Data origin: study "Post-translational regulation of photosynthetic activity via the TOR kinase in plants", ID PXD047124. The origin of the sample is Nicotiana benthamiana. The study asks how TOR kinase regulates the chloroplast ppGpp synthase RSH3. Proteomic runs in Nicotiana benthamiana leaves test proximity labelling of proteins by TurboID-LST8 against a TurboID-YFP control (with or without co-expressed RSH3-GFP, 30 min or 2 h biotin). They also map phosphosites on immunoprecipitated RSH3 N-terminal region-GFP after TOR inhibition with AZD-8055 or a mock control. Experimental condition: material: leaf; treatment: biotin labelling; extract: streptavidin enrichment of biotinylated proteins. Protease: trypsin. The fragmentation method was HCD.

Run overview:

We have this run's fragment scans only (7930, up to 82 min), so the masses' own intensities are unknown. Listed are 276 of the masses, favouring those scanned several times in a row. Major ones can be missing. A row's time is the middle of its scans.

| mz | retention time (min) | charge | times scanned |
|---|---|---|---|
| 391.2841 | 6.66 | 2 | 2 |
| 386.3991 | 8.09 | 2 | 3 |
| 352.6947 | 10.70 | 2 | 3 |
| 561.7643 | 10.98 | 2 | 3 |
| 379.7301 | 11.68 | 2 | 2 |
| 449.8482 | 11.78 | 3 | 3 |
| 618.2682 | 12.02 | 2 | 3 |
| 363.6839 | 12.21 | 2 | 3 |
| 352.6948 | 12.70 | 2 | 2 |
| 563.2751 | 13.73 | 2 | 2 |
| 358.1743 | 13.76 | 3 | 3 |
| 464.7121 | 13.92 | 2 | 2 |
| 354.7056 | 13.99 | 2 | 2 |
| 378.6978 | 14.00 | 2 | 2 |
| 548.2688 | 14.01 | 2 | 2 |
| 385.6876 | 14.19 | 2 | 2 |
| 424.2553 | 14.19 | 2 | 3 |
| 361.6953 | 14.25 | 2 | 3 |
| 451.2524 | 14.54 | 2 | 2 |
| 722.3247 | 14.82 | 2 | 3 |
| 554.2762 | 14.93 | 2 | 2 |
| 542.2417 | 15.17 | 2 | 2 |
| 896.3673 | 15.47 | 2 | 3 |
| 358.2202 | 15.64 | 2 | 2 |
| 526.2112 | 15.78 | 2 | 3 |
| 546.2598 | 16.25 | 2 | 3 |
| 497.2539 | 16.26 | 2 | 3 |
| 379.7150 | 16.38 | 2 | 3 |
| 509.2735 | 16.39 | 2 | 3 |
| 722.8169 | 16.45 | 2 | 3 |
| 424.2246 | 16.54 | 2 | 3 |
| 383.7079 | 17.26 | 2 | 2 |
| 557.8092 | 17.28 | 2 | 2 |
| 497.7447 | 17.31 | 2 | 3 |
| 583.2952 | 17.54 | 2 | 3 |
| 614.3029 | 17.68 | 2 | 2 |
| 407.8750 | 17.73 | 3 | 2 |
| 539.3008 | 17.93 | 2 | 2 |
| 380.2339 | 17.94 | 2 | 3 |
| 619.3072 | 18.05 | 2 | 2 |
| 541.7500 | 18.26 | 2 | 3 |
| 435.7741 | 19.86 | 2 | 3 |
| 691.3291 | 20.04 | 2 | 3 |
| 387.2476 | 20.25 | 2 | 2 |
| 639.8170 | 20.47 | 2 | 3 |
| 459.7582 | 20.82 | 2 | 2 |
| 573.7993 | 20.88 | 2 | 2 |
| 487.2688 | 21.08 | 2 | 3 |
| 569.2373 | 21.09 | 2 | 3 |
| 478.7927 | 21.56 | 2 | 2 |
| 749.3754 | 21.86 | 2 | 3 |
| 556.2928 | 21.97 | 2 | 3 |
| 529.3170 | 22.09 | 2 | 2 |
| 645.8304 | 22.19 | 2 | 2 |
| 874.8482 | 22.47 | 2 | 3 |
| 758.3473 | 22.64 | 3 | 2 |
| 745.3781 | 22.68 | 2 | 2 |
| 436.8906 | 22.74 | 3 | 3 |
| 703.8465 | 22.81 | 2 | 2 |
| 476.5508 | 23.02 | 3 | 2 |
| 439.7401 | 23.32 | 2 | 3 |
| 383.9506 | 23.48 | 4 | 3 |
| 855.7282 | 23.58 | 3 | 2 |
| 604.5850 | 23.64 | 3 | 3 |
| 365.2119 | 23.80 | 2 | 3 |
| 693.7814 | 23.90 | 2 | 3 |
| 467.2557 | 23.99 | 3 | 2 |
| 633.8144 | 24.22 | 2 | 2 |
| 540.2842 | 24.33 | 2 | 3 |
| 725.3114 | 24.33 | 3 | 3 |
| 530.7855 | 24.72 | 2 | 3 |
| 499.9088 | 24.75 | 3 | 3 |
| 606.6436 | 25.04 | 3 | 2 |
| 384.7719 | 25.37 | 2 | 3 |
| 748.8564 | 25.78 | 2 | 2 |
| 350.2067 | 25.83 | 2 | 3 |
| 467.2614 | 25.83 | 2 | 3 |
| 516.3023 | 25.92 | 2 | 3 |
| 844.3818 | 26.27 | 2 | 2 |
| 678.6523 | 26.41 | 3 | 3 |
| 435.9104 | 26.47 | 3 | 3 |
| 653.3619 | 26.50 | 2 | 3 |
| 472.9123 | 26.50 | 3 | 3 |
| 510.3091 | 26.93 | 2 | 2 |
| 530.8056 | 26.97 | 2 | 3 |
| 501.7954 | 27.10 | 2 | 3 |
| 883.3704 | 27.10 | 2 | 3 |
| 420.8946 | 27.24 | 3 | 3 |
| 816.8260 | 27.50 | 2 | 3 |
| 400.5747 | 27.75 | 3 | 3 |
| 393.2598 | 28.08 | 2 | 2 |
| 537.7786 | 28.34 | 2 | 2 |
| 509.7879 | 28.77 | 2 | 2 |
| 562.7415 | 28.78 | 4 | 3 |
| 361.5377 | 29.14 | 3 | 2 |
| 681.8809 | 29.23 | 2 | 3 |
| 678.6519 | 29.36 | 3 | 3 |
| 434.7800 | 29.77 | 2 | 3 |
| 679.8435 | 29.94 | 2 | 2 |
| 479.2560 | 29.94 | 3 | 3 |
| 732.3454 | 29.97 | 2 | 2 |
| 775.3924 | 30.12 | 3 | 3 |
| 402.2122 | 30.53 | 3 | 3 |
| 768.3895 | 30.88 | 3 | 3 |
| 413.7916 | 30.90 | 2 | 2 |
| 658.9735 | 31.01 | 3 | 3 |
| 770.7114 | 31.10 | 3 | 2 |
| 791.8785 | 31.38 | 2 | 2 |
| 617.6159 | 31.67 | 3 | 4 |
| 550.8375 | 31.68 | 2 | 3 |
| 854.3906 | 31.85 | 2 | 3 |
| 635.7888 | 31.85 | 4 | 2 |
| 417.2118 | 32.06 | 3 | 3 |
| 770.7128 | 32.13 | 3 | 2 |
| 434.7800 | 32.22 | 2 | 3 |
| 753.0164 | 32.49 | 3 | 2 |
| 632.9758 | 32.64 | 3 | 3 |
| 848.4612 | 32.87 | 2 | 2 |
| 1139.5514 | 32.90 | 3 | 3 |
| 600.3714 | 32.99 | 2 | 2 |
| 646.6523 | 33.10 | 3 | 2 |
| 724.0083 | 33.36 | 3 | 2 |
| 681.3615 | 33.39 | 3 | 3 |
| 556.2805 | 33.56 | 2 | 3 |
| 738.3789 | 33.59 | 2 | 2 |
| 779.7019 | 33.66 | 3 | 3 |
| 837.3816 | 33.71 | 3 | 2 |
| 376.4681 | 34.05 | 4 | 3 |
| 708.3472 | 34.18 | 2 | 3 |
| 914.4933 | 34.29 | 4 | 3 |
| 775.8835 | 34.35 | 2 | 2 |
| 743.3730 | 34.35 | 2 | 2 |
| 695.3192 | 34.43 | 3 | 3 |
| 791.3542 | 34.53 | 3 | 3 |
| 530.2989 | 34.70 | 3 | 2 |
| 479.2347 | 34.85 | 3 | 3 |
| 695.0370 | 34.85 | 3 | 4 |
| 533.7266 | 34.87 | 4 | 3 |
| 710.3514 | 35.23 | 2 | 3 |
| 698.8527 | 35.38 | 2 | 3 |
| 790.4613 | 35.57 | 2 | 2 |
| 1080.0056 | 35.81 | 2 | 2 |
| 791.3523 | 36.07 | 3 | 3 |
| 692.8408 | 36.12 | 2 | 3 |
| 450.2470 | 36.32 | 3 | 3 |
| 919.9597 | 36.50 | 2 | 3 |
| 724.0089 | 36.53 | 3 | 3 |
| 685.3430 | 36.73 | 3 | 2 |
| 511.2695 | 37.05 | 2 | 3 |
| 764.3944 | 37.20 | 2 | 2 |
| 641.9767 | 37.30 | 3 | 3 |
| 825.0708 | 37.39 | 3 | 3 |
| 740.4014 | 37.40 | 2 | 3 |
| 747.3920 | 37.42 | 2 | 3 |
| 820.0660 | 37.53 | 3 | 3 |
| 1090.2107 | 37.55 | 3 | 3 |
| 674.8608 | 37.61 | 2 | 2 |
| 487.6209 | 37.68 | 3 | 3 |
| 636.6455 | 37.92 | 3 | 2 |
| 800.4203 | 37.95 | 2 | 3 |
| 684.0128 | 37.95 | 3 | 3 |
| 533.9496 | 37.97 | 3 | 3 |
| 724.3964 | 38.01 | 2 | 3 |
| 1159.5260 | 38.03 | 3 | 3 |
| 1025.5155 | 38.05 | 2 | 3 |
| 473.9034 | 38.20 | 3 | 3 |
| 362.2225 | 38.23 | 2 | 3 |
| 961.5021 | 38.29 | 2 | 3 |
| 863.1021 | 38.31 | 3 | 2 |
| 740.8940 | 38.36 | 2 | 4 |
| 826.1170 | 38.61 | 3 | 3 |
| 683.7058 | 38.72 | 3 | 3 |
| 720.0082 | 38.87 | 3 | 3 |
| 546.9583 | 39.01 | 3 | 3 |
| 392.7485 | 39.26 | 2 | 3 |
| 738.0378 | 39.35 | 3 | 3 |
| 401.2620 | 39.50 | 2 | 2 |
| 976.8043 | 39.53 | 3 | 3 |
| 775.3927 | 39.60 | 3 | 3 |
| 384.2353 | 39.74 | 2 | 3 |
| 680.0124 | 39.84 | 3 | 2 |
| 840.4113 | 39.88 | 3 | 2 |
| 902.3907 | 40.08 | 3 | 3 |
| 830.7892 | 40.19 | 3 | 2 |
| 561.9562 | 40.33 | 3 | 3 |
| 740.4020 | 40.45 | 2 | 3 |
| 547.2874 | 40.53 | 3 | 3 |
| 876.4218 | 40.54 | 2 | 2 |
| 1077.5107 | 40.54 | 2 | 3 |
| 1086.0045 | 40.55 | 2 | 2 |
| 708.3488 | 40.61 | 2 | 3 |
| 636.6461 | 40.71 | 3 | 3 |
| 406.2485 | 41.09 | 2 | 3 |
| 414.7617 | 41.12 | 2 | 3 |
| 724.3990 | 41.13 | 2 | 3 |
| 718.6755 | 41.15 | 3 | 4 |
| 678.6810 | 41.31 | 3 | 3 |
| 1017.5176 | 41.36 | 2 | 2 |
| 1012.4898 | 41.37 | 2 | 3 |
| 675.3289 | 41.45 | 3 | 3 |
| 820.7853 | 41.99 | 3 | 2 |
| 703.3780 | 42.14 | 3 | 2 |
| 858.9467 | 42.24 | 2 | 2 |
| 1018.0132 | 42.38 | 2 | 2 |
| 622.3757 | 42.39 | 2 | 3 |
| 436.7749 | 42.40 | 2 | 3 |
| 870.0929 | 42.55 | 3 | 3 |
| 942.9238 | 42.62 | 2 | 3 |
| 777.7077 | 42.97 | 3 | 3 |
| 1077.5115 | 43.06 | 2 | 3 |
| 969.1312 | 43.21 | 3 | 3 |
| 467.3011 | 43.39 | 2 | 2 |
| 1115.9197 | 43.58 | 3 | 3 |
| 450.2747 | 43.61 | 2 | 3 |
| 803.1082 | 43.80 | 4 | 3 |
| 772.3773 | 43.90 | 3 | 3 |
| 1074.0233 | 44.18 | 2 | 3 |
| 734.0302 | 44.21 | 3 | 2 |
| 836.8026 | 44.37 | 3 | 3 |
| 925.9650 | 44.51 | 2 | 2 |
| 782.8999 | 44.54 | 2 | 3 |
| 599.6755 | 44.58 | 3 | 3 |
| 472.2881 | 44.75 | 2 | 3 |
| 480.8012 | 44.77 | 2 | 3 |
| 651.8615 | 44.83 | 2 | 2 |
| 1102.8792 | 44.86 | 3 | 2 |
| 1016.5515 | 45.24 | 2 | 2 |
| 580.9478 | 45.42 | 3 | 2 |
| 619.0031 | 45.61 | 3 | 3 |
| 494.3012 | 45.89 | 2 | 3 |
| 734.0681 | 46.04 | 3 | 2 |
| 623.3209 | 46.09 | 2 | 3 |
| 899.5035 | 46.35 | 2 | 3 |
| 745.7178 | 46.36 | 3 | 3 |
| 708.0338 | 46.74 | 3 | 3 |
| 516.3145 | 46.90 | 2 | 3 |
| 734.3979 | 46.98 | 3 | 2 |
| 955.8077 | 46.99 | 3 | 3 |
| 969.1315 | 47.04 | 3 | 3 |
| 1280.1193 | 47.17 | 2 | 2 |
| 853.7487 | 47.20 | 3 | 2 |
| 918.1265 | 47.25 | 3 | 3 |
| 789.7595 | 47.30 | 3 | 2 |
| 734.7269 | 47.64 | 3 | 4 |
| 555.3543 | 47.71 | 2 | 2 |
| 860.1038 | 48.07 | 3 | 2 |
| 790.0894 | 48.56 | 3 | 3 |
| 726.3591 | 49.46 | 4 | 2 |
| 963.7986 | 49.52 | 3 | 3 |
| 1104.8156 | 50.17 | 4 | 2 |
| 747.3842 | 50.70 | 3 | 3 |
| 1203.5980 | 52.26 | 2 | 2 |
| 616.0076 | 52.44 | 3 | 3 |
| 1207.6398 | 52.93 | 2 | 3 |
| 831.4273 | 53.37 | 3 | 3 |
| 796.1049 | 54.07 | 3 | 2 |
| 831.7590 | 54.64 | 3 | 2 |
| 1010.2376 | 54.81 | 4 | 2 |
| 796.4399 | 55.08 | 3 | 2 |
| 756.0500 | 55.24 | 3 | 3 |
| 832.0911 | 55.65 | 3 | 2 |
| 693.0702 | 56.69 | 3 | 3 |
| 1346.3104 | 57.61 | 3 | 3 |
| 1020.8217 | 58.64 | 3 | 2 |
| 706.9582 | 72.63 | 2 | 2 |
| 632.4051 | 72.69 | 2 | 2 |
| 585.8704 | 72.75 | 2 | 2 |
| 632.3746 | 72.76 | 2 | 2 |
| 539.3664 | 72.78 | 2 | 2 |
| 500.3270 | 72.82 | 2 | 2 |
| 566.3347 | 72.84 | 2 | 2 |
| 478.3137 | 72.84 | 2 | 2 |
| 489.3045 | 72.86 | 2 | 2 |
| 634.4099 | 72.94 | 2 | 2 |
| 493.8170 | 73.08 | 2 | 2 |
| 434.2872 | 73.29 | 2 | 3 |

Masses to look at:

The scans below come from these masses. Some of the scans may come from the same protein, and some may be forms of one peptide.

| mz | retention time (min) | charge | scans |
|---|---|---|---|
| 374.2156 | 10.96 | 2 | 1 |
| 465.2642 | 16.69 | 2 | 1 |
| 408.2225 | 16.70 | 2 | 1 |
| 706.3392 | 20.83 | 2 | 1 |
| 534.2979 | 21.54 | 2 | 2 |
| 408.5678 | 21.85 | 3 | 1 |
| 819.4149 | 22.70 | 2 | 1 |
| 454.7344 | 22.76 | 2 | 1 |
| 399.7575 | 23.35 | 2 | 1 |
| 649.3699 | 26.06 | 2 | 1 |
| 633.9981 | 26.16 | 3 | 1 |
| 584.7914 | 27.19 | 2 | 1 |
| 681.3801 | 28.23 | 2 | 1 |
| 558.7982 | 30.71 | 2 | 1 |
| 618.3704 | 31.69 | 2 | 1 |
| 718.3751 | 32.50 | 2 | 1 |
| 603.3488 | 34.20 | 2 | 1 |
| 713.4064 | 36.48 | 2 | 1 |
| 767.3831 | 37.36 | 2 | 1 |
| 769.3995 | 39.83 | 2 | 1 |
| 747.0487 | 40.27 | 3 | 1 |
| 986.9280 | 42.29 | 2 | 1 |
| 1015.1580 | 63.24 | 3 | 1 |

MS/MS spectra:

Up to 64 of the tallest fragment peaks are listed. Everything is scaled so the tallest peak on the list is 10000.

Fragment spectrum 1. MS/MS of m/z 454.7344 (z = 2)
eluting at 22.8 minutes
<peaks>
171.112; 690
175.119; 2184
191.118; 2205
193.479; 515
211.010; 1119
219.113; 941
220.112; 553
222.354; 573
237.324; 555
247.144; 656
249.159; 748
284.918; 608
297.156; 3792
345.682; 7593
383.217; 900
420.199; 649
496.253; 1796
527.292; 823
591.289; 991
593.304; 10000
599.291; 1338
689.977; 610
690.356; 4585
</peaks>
ID: FAPPSFSR
Assignment confidence: very likely
Other candidates: nothing close
Assigned peaks: y1 at 175.119, y4 at 496.253, y5 at 593.304, y5 2+ at 297.156, y6 at 690.356, y6 2+ at 345.682, b2 at 219.113, a2 at 191.118

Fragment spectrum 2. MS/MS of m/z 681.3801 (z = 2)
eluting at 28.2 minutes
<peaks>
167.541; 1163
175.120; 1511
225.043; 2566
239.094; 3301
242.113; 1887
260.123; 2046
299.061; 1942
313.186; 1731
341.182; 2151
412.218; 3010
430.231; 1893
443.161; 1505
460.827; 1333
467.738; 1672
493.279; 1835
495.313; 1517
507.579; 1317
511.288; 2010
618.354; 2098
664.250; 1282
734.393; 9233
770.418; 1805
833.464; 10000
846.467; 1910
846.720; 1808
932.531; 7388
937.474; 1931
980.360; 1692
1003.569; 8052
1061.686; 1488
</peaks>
ID: SATVAVVGNGFIAR
Assignment confidence: very likely
Other candidates: nothing close
Assigned peaks: y1 at 175.120, y7 at 734.393, y8 at 833.464, y9 at 932.531, y10 at 1003.569, b3 at 260.123, b5 at 430.231, b3-H2O at 242.113, b4-H2O at 341.182, b5-H2O at 412.218, b6-H2O at 511.288

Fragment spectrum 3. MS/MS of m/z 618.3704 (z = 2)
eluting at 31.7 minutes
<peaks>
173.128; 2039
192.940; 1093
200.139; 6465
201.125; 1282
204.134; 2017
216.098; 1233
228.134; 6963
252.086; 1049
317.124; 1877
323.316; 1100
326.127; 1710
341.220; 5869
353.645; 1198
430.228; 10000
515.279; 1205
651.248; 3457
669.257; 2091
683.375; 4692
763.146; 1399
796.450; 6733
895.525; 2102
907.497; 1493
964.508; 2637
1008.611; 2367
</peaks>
ID: NILVIGPVPGQ[+0.9840]K
Assignment confidence: very likely
Other candidates: nothing close
Assigned peaks: y4 at 430.228, y7 at 683.375, y8 at 796.450, y9 at 895.525, y10 at 1008.611, b2 at 228.134, b3 at 341.220, a2 at 200.139

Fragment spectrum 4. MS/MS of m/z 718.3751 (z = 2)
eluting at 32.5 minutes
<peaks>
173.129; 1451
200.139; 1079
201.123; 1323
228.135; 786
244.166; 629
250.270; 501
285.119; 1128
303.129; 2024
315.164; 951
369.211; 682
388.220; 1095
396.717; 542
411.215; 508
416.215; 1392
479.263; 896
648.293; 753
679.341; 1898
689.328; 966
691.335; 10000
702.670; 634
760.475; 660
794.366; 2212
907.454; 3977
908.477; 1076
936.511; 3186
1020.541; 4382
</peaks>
ID: TSNILLDAEFNAK
Assignment confidence: near certain
Other candidates: nothing close
Assigned peaks: y4 at 479.263, y6 at 679.341, y7 at 794.366, y8 at 907.454, y9 at 1020.541, b3 at 303.129, b4 at 416.215, y2-H2O at 200.139, y2-NH3 at 201.123, y3-NH3 at 315.164, b3-H2O at 285.119, a4 at 388.220, int. NI at 228.135

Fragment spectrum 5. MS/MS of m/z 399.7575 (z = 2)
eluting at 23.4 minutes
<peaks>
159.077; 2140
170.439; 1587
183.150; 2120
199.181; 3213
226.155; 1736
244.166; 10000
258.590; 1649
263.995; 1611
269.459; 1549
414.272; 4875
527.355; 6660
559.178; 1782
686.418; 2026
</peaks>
ID: ASIIGLPK
Assignment confidence: near certain
Other candidates: nothing close
Assigned peaks: y2 at 244.166, y4 at 414.272, y5 at 527.355, b2 at 159.077, y2-H2O at 226.155

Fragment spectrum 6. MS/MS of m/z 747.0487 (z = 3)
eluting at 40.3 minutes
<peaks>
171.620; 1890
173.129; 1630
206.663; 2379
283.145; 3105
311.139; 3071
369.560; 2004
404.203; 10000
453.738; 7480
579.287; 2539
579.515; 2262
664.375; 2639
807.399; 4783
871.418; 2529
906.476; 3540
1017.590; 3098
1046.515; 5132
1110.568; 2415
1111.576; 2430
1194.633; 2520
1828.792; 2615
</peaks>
ID: no peptide assigned

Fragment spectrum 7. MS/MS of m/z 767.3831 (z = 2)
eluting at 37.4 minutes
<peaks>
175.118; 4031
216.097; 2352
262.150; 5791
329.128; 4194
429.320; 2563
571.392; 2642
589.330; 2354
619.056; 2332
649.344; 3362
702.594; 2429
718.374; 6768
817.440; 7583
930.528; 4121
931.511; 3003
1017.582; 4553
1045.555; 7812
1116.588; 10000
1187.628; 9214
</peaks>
ID: MSQAADLVELVDSR
Assignment confidence: near certain
Other candidates: nothing close
Assigned peaks: y1 at 175.118, y2 at 262.150, y5 at 589.330, y6 at 718.374, y7 at 817.440, y8 at 930.528, y9 at 1045.555, y10 at 1116.588, y11 at 1187.628, y12-H2O 2+ at 649.344, b3-H2O at 329.128, int. SQ at 216.097

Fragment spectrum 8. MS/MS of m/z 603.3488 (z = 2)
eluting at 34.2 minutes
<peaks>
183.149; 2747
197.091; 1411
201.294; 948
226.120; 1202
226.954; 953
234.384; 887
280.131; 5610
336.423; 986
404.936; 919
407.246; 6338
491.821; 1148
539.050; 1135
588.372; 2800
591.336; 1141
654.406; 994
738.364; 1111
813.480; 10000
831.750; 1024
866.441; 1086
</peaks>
ID: [-17.0265]-QAPLPQSAGLLK
Assignment confidence: very likely
Other candidates: nothing close
Assigned peaks: y6 at 588.372, y8 at 813.480, y8 2+ at 407.246, b3 at 280.131, int. PQ at 226.120

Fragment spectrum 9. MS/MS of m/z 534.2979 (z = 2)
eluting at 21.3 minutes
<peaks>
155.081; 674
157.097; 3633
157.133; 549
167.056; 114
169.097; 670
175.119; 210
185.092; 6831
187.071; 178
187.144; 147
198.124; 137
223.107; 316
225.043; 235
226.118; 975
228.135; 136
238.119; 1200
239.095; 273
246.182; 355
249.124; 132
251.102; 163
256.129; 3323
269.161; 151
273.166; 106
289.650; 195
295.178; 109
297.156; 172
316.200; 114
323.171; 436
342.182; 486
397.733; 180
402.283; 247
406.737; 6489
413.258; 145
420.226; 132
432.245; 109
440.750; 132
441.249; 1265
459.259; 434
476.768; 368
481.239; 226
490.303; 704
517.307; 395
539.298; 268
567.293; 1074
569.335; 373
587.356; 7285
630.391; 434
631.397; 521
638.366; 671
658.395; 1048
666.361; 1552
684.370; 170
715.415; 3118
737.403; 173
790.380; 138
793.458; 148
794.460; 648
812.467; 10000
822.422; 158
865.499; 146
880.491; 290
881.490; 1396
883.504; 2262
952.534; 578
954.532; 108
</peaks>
ID: SPAPGAPPFVK
Assignment confidence: near certain
Other candidates: nothing close
Assigned peaks: y2 at 246.182, y4 at 490.303, y5 at 587.356, y6 at 658.395, y7 at 715.415, y8 at 812.467, y8 2+ at 406.737, y9 at 883.504, b2 at 185.092, b3 at 256.129, b6 at 481.239, b9 at 822.422, b3-H2O at 238.119, a2 at 157.097, a3 at 228.135, int. PG at 155.081, int. PA at 169.097, int. APG at 226.118, int. APGA at 297.156, int. PAPG at 323.171, int. PPF at 342.182, int. PGAPP at 420.226, int. PPFV at 441.249, int. PGAPPF at 567.293

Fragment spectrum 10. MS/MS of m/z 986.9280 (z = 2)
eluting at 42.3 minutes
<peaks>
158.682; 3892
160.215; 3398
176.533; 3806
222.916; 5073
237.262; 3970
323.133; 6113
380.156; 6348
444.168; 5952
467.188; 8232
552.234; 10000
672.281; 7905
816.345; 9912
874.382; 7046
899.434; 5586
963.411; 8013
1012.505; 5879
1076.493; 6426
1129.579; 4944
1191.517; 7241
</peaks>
ID: [-17.0265]-QNPGSSDLDIFTYEEM[+15.9949]K
Assignment confidence: near certain
Other candidates: nothing close
Assigned peaks: y4 at 552.234, y6 at 816.345, y7 at 963.411, y8 at 1076.493, y9 at 1191.517, y15 2+ at 874.382, b3 at 323.133, b4 at 380.156, b5 at 467.188, int. PGSSD at 444.168

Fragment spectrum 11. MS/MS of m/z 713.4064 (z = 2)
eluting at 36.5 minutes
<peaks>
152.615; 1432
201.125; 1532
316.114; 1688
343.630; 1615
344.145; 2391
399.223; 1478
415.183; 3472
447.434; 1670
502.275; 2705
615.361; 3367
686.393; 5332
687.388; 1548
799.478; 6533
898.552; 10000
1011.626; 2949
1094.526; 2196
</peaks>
ID: VEDAIVLALAQQR
Assignment confidence: near certain
Other candidates: nothing close
Assigned peaks: y4 at 502.275, y5 at 615.361, y6 at 686.393, y7 at 799.478, y8 at 898.552, y9 at 1011.626, b3 at 344.145, b4 at 415.183, a2 at 201.125, int. EDA at 316.114, int. DAIV at 399.223

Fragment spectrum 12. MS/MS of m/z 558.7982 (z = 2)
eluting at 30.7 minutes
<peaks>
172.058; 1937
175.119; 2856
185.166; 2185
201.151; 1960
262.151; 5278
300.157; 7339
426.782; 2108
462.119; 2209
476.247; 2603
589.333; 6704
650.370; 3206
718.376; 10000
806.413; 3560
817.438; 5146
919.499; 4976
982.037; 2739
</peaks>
Relative to scan 7, the neutral mass is about 417.17 Da lighter. Shared peaks include that scan's y1, y2, y5, y6 and y7.
ID: ADLVELVDSR
Assignment confidence: near certain
Other candidates: nothing close
Assigned peaks: y1 at 175.119, y2 at 262.151, y4 at 476.247, y5 at 589.333, y6 at 718.376, y7 at 817.438, b3 at 300.157

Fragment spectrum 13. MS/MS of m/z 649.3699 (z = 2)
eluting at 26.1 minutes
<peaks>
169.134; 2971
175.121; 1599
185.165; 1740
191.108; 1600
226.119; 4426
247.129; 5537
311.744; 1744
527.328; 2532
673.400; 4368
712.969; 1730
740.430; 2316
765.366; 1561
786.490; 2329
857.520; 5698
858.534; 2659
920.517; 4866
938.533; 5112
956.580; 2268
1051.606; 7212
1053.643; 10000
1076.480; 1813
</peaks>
ID: unidentified

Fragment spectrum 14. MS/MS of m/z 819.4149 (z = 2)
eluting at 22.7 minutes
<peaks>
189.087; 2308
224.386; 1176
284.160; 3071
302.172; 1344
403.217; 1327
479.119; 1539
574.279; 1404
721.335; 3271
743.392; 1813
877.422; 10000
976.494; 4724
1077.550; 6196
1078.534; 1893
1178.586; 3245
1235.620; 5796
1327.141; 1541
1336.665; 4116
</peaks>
ID: TSLTGTTVGVDVSGSEK
Assignment confidence: near certain
Other candidates: nothing close
Assigned peaks: y7 at 721.335, y9 at 877.422, y10 at 976.494, y11 at 1077.550, y12 at 1178.586, y13 at 1235.620, y14 at 1336.665, b2 at 189.087, b3 at 302.172, b4 at 403.217, b3-H2O at 284.160, b8-H2O at 743.392

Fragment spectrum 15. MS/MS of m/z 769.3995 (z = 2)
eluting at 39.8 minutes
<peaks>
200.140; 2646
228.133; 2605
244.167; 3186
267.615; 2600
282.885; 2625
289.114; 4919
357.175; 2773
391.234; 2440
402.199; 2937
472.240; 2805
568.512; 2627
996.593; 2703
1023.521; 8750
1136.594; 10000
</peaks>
ID: SSNILLEENFFPK
Assignment confidence: very likely
Other candidates: nothing close
Assigned peaks: y2 at 244.167, y3 at 391.234, y8 at 1023.521, y9 at 1136.594, b3 at 289.114, b4 at 402.199, int. NI-CO at 200.140, int. NI at 228.133

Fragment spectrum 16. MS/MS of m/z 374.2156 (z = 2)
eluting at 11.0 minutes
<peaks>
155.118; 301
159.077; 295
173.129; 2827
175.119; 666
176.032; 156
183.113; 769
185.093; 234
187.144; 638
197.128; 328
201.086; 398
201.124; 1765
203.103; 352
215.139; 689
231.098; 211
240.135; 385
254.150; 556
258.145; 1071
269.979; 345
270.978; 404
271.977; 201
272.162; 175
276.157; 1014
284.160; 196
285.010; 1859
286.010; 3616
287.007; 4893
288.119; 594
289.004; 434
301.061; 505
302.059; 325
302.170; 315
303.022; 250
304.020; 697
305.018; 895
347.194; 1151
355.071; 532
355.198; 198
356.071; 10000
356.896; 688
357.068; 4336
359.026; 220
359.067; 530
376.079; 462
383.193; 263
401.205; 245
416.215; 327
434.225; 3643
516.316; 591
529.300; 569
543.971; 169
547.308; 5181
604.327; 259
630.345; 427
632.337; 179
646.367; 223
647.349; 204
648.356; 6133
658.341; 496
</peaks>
ID: VTLSAEK
Assignment confidence: very likely
Other candidates: nothing close
Assigned peaks: y2 at 276.157, y3 at 347.194, y4 at 434.225, y5 at 547.308, y6 at 648.356, b2 at 201.124, y2-H2O at 258.145, y4-H2O at 416.215, y5-H2O at 529.300, y6-H2O at 630.345, b2-H2O at 183.113, a2 at 173.129, int. LSA-H2O at 254.150, int. LSA at 272.162, int. TLS-H2O at 284.160, int. SAE at 288.119, int. TLS at 302.170, int. LSAE at 401.205

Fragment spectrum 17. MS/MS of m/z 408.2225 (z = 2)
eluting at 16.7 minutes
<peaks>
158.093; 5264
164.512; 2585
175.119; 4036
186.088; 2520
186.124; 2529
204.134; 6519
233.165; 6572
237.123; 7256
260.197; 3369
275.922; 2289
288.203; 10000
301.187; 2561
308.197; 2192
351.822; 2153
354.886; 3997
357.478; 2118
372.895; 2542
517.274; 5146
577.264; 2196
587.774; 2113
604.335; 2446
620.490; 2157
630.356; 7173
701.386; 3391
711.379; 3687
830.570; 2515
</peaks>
ID: NALNDLR
Assignment confidence: very likely
Other candidates: nothing close
Assigned peaks: y1 at 175.119, y2 at 288.203, y4 at 517.274, y5 at 630.356, y6 at 701.386, b2 at 186.088, a2 at 158.093

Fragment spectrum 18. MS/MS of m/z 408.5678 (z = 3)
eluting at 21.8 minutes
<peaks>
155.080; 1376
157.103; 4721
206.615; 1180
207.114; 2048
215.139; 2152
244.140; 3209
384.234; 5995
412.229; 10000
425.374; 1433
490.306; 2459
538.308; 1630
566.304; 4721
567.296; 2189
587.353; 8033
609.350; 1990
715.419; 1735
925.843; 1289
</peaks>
Compared with scan 9, the neutral mass is about 156.10 Da heavier. Recurring here: that scan's y4, y5 and y7. Shifted by that mass: scan 9's b3 to 412.229 (b4 here).
ID: RSPAPGAPPFVK
Assignment confidence: near certain
Other candidates: nothing close
Assigned peaks: y4 at 490.306, y5 at 587.353, y7 at 715.419, b2 at 244.140, b4 at 412.229, b6 at 566.304, a4 at 384.234, a6 at 538.308, int. PG at 155.080, int. PGAPPF at 567.296

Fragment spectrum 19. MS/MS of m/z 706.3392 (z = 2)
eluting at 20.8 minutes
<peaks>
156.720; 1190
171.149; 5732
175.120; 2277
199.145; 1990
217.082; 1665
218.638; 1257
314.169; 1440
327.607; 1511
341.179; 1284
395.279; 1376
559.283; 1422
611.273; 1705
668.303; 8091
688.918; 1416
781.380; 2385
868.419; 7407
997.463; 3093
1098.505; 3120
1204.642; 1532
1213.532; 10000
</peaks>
ID: VVDTQ[+0.9840]SIGSAYDR
Assignment confidence: near certain
Other candidates: nothing close
Assigned peaks: y1 at 175.120, y5 at 611.273, y6 at 668.303, y7 at 781.380, y8 at 868.419, y9 at 997.463, y10 at 1098.505, y11 at 1213.532, b2 at 199.145, b3 at 314.169, a2 at 171.149, int. DT at 217.082

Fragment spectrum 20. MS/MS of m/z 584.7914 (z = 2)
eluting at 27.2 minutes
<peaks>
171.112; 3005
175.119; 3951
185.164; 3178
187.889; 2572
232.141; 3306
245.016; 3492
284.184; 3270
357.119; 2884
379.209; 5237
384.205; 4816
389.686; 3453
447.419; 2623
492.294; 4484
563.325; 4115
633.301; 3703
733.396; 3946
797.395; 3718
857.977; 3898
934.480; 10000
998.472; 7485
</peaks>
ID: GLGGSSM[+15.9949]ALFGR
Assignment confidence: near certain
Other candidates: nothing close
Assigned peaks: y1 at 175.119, y2 at 232.141, y3 at 379.209, y4 at 492.294, y5 at 563.325, y7 at 797.395, y10 at 998.472, b2 at 171.112, y7-CH4SO at 733.396, y10-CH4SO at 934.480

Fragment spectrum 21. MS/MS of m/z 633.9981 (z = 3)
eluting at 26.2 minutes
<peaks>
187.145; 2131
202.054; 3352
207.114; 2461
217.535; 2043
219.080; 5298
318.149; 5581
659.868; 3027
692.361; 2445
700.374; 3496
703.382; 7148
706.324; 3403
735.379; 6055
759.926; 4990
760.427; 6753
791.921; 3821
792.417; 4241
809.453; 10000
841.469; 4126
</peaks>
ID: AM[+15.9949]VLSGQM[+15.9949]PVESLPRPR
Assignment confidence: toss-up
Other candidates: nothing close
Assigned peaks: y13 2+ at 735.379, y14 2+ at 791.921, y15 2+ at 841.469, b2 at 219.080, b3 at 318.149, y13-CH4SO 2+ at 703.382, y14-CH4SO 2+ at 759.926, y15-CH4SO 2+ at 809.453, y14-CH4SO 2+ isotope at 760.427, y14 2+ isotope at 792.417

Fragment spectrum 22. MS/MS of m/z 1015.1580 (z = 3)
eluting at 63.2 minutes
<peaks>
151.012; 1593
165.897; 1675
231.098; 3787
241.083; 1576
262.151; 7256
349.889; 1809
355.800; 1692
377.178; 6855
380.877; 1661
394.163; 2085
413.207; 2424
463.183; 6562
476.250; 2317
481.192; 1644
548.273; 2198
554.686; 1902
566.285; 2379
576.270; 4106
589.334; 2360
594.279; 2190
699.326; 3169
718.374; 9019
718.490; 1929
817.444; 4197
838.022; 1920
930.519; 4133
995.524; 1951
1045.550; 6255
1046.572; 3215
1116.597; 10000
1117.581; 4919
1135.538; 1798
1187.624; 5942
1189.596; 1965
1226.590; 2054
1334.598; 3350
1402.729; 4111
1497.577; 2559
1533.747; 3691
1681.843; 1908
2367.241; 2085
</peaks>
Against scan 7, the neutral mass is about 1509.70 Da heavier. The peaks in common include scan 7's y2, y5, y6, y7, y8, y9, y10 and y11.
ID: TEYSIPDASSIQAFMSQAADLVELVDSR
Assignment confidence: near certain
Other candidates: nothing close
Assigned peaks: y2 at 262.151, y3 at 377.178, y4 at 476.250, y5 at 589.334, y6 at 718.374, y7 at 817.444, y8 at 930.519, y9 at 1045.550, y10 at 1116.597, y11 at 1187.624, y13 at 1402.729, y14 at 1533.747, b2 at 231.098, b3 at 394.163, b4 at 481.192, b5 at 594.279, b4-H2O at 463.183, b5-H2O at 576.270, a5 at 566.285, int. SIPD at 413.207

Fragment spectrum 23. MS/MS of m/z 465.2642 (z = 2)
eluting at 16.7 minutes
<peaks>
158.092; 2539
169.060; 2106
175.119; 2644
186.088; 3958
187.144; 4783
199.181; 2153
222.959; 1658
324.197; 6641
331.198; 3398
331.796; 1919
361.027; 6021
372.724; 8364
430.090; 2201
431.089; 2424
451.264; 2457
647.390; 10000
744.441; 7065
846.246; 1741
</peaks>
ID: ANPPVIYR
Assignment confidence: very likely
Other candidates: nothing close
Assigned peaks: y1 at 175.119, y3 at 451.264, y5 at 647.390, y5 2+ at 324.197, y6 at 744.441, y6 2+ at 372.724, b2 at 186.088, b2-NH3 at 169.060, a2 at 158.092

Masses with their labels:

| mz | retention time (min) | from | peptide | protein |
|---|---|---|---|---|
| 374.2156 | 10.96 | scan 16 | VTLSAEK | NbPPA1.1 |
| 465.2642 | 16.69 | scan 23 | ANPPVIYR | non-specific serine/threonine protein kinase (A0A1U7VA65) |
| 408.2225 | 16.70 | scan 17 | NALNDLR | Uncharacterized protein LOC104213483 (A0A1U7V8L7) |
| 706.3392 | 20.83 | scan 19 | VVDTQ[+0.9840]SIGSAYDR | Uncharacterized protein LOC104218542 (A0A1U7VR03) |
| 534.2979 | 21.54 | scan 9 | SPAPGAPPFVK | Biotin carboxyl carrier protein of acetyl-CoA carboxylase (A0A1U7XZP5) |
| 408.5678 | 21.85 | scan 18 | RSPAPGAPPFVK | Biotin carboxyl carrier protein of acetyl-CoA carboxylase (A0A1U7XZP5) |
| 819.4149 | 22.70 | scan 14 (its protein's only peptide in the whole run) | TSLTGTTVGVDVSGSEK | Amino acid permease 6-like (A0A1U7Y2W1) (rests on one peptide) |
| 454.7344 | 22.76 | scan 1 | FAPPSFSR | Uncharacterized protein LOC104230617 isoform X1 (A0A1U7WPB4) |
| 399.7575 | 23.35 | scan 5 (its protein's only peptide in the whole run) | ASIIGLPK | a variant or close relative of Uncharacterized protein LOC104227478 (A0A1U7WDH5) (rests on one peptide) |
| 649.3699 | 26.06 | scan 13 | unlabelled | - |
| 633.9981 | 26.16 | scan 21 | AM[+15.9949]VLSGQM[+15.9949]PVESLPRPR (uncertain) | Uncharacterized protein LOC104218542 (A0A1U7VR03), if the peptide is right |
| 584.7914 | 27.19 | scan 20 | GLGGSSM[+15.9949]ALFGR | NbPPA1.1 |
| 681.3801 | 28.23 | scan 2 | SATVAVVGNGFIAR | Pectinesterase (A0A1S3Z2T8) |
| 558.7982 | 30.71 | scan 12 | ADLVELVDSR | Biotin carboxyl carrier protein of acetyl-CoA carboxylase (A0A1U7XZP5) |
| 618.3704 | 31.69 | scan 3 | NILVIGPVPGQ[+0.9840]K | petA |
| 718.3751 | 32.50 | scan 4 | TSNILLDAEFNAK | non-specific serine/threonine protein kinase (A0A1U7X297) |
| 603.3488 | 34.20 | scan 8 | [-17.0265]-QAPLPQSAGLLK | Uncharacterized protein LOC104218542 (A0A1U7VR03) |
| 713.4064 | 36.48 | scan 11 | VEDAIVLALAQQR | Uncharacterized protein LOC104230617 isoform X1 (A0A1U7WPB4) |
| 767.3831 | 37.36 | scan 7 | MSQAADLVELVDSR | Biotin carboxyl carrier protein of acetyl-CoA carboxylase (A0A1U7XZP5) |
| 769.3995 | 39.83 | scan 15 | SSNILLEENFFPK | non-specific serine/threonine protein kinase (A0A1U7VA65) |
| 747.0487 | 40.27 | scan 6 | unlabelled | - |
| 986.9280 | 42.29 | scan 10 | [-17.0265]-QNPGSSDLDIFTYEEM[+15.9949]K | non-specific serine/threonine protein kinase (A0A1U7X297) |
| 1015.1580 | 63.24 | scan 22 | TEYSIPDASSIQAFMSQAADLVELVDSR | Biotin carboxyl carrier protein of acetyl-CoA carboxylase (A0A1U7XZP5) |

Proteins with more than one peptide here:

- Scans 1 and 11: 2 peptides of Uncharacterized protein LOC104230617 isoform X1 (LOC104230617, A0A1U7WPB4, Nicotiana sylvestris). These scans cover residues 94-101 and 442-454 of its 557 residues.
- Scans 4 and 10: 2 peptides of non-specific serine/threonine protein kinase (LOC104234411, A0A1U7X297, Nicotiana sylvestris). These scans cover residues 65-81 and 220-232 of its 444 residues.
- Scans 7, 9, 12, 18 and 22: 5 peptides of Biotin carboxyl carrier protein of acetyl-CoA carboxylase (LOC104239501, A0A1U7XZP5, Nicotiana sylvestris). These scans cover residues 85-112 and 196-207 of its 260 residues.
- Scans 8 and 19: 2 peptides of Uncharacterized protein LOC104218542 (LOC104218542, A0A1U7VR03, Nicotiana sylvestris). These scans cover residues 11-22 and 58-70 of its 251 residues. Scan 21 may belong here too.
- Scans 15 and 23: 2 peptides of non-specific serine/threonine protein kinase (LOC104215202, A0A1U7VA65, Nicotiana sylvestris). These scans cover residues 204-211 and 215-227 of its 451 residues.
- Scans 16 and 20: 2 peptides of H(+)-exporting diphosphatase (NbPPA1.1, A0A238MN04, Nicotiana benthamiana). These scans cover residues 36-42 and 231-242 of its 766 residues.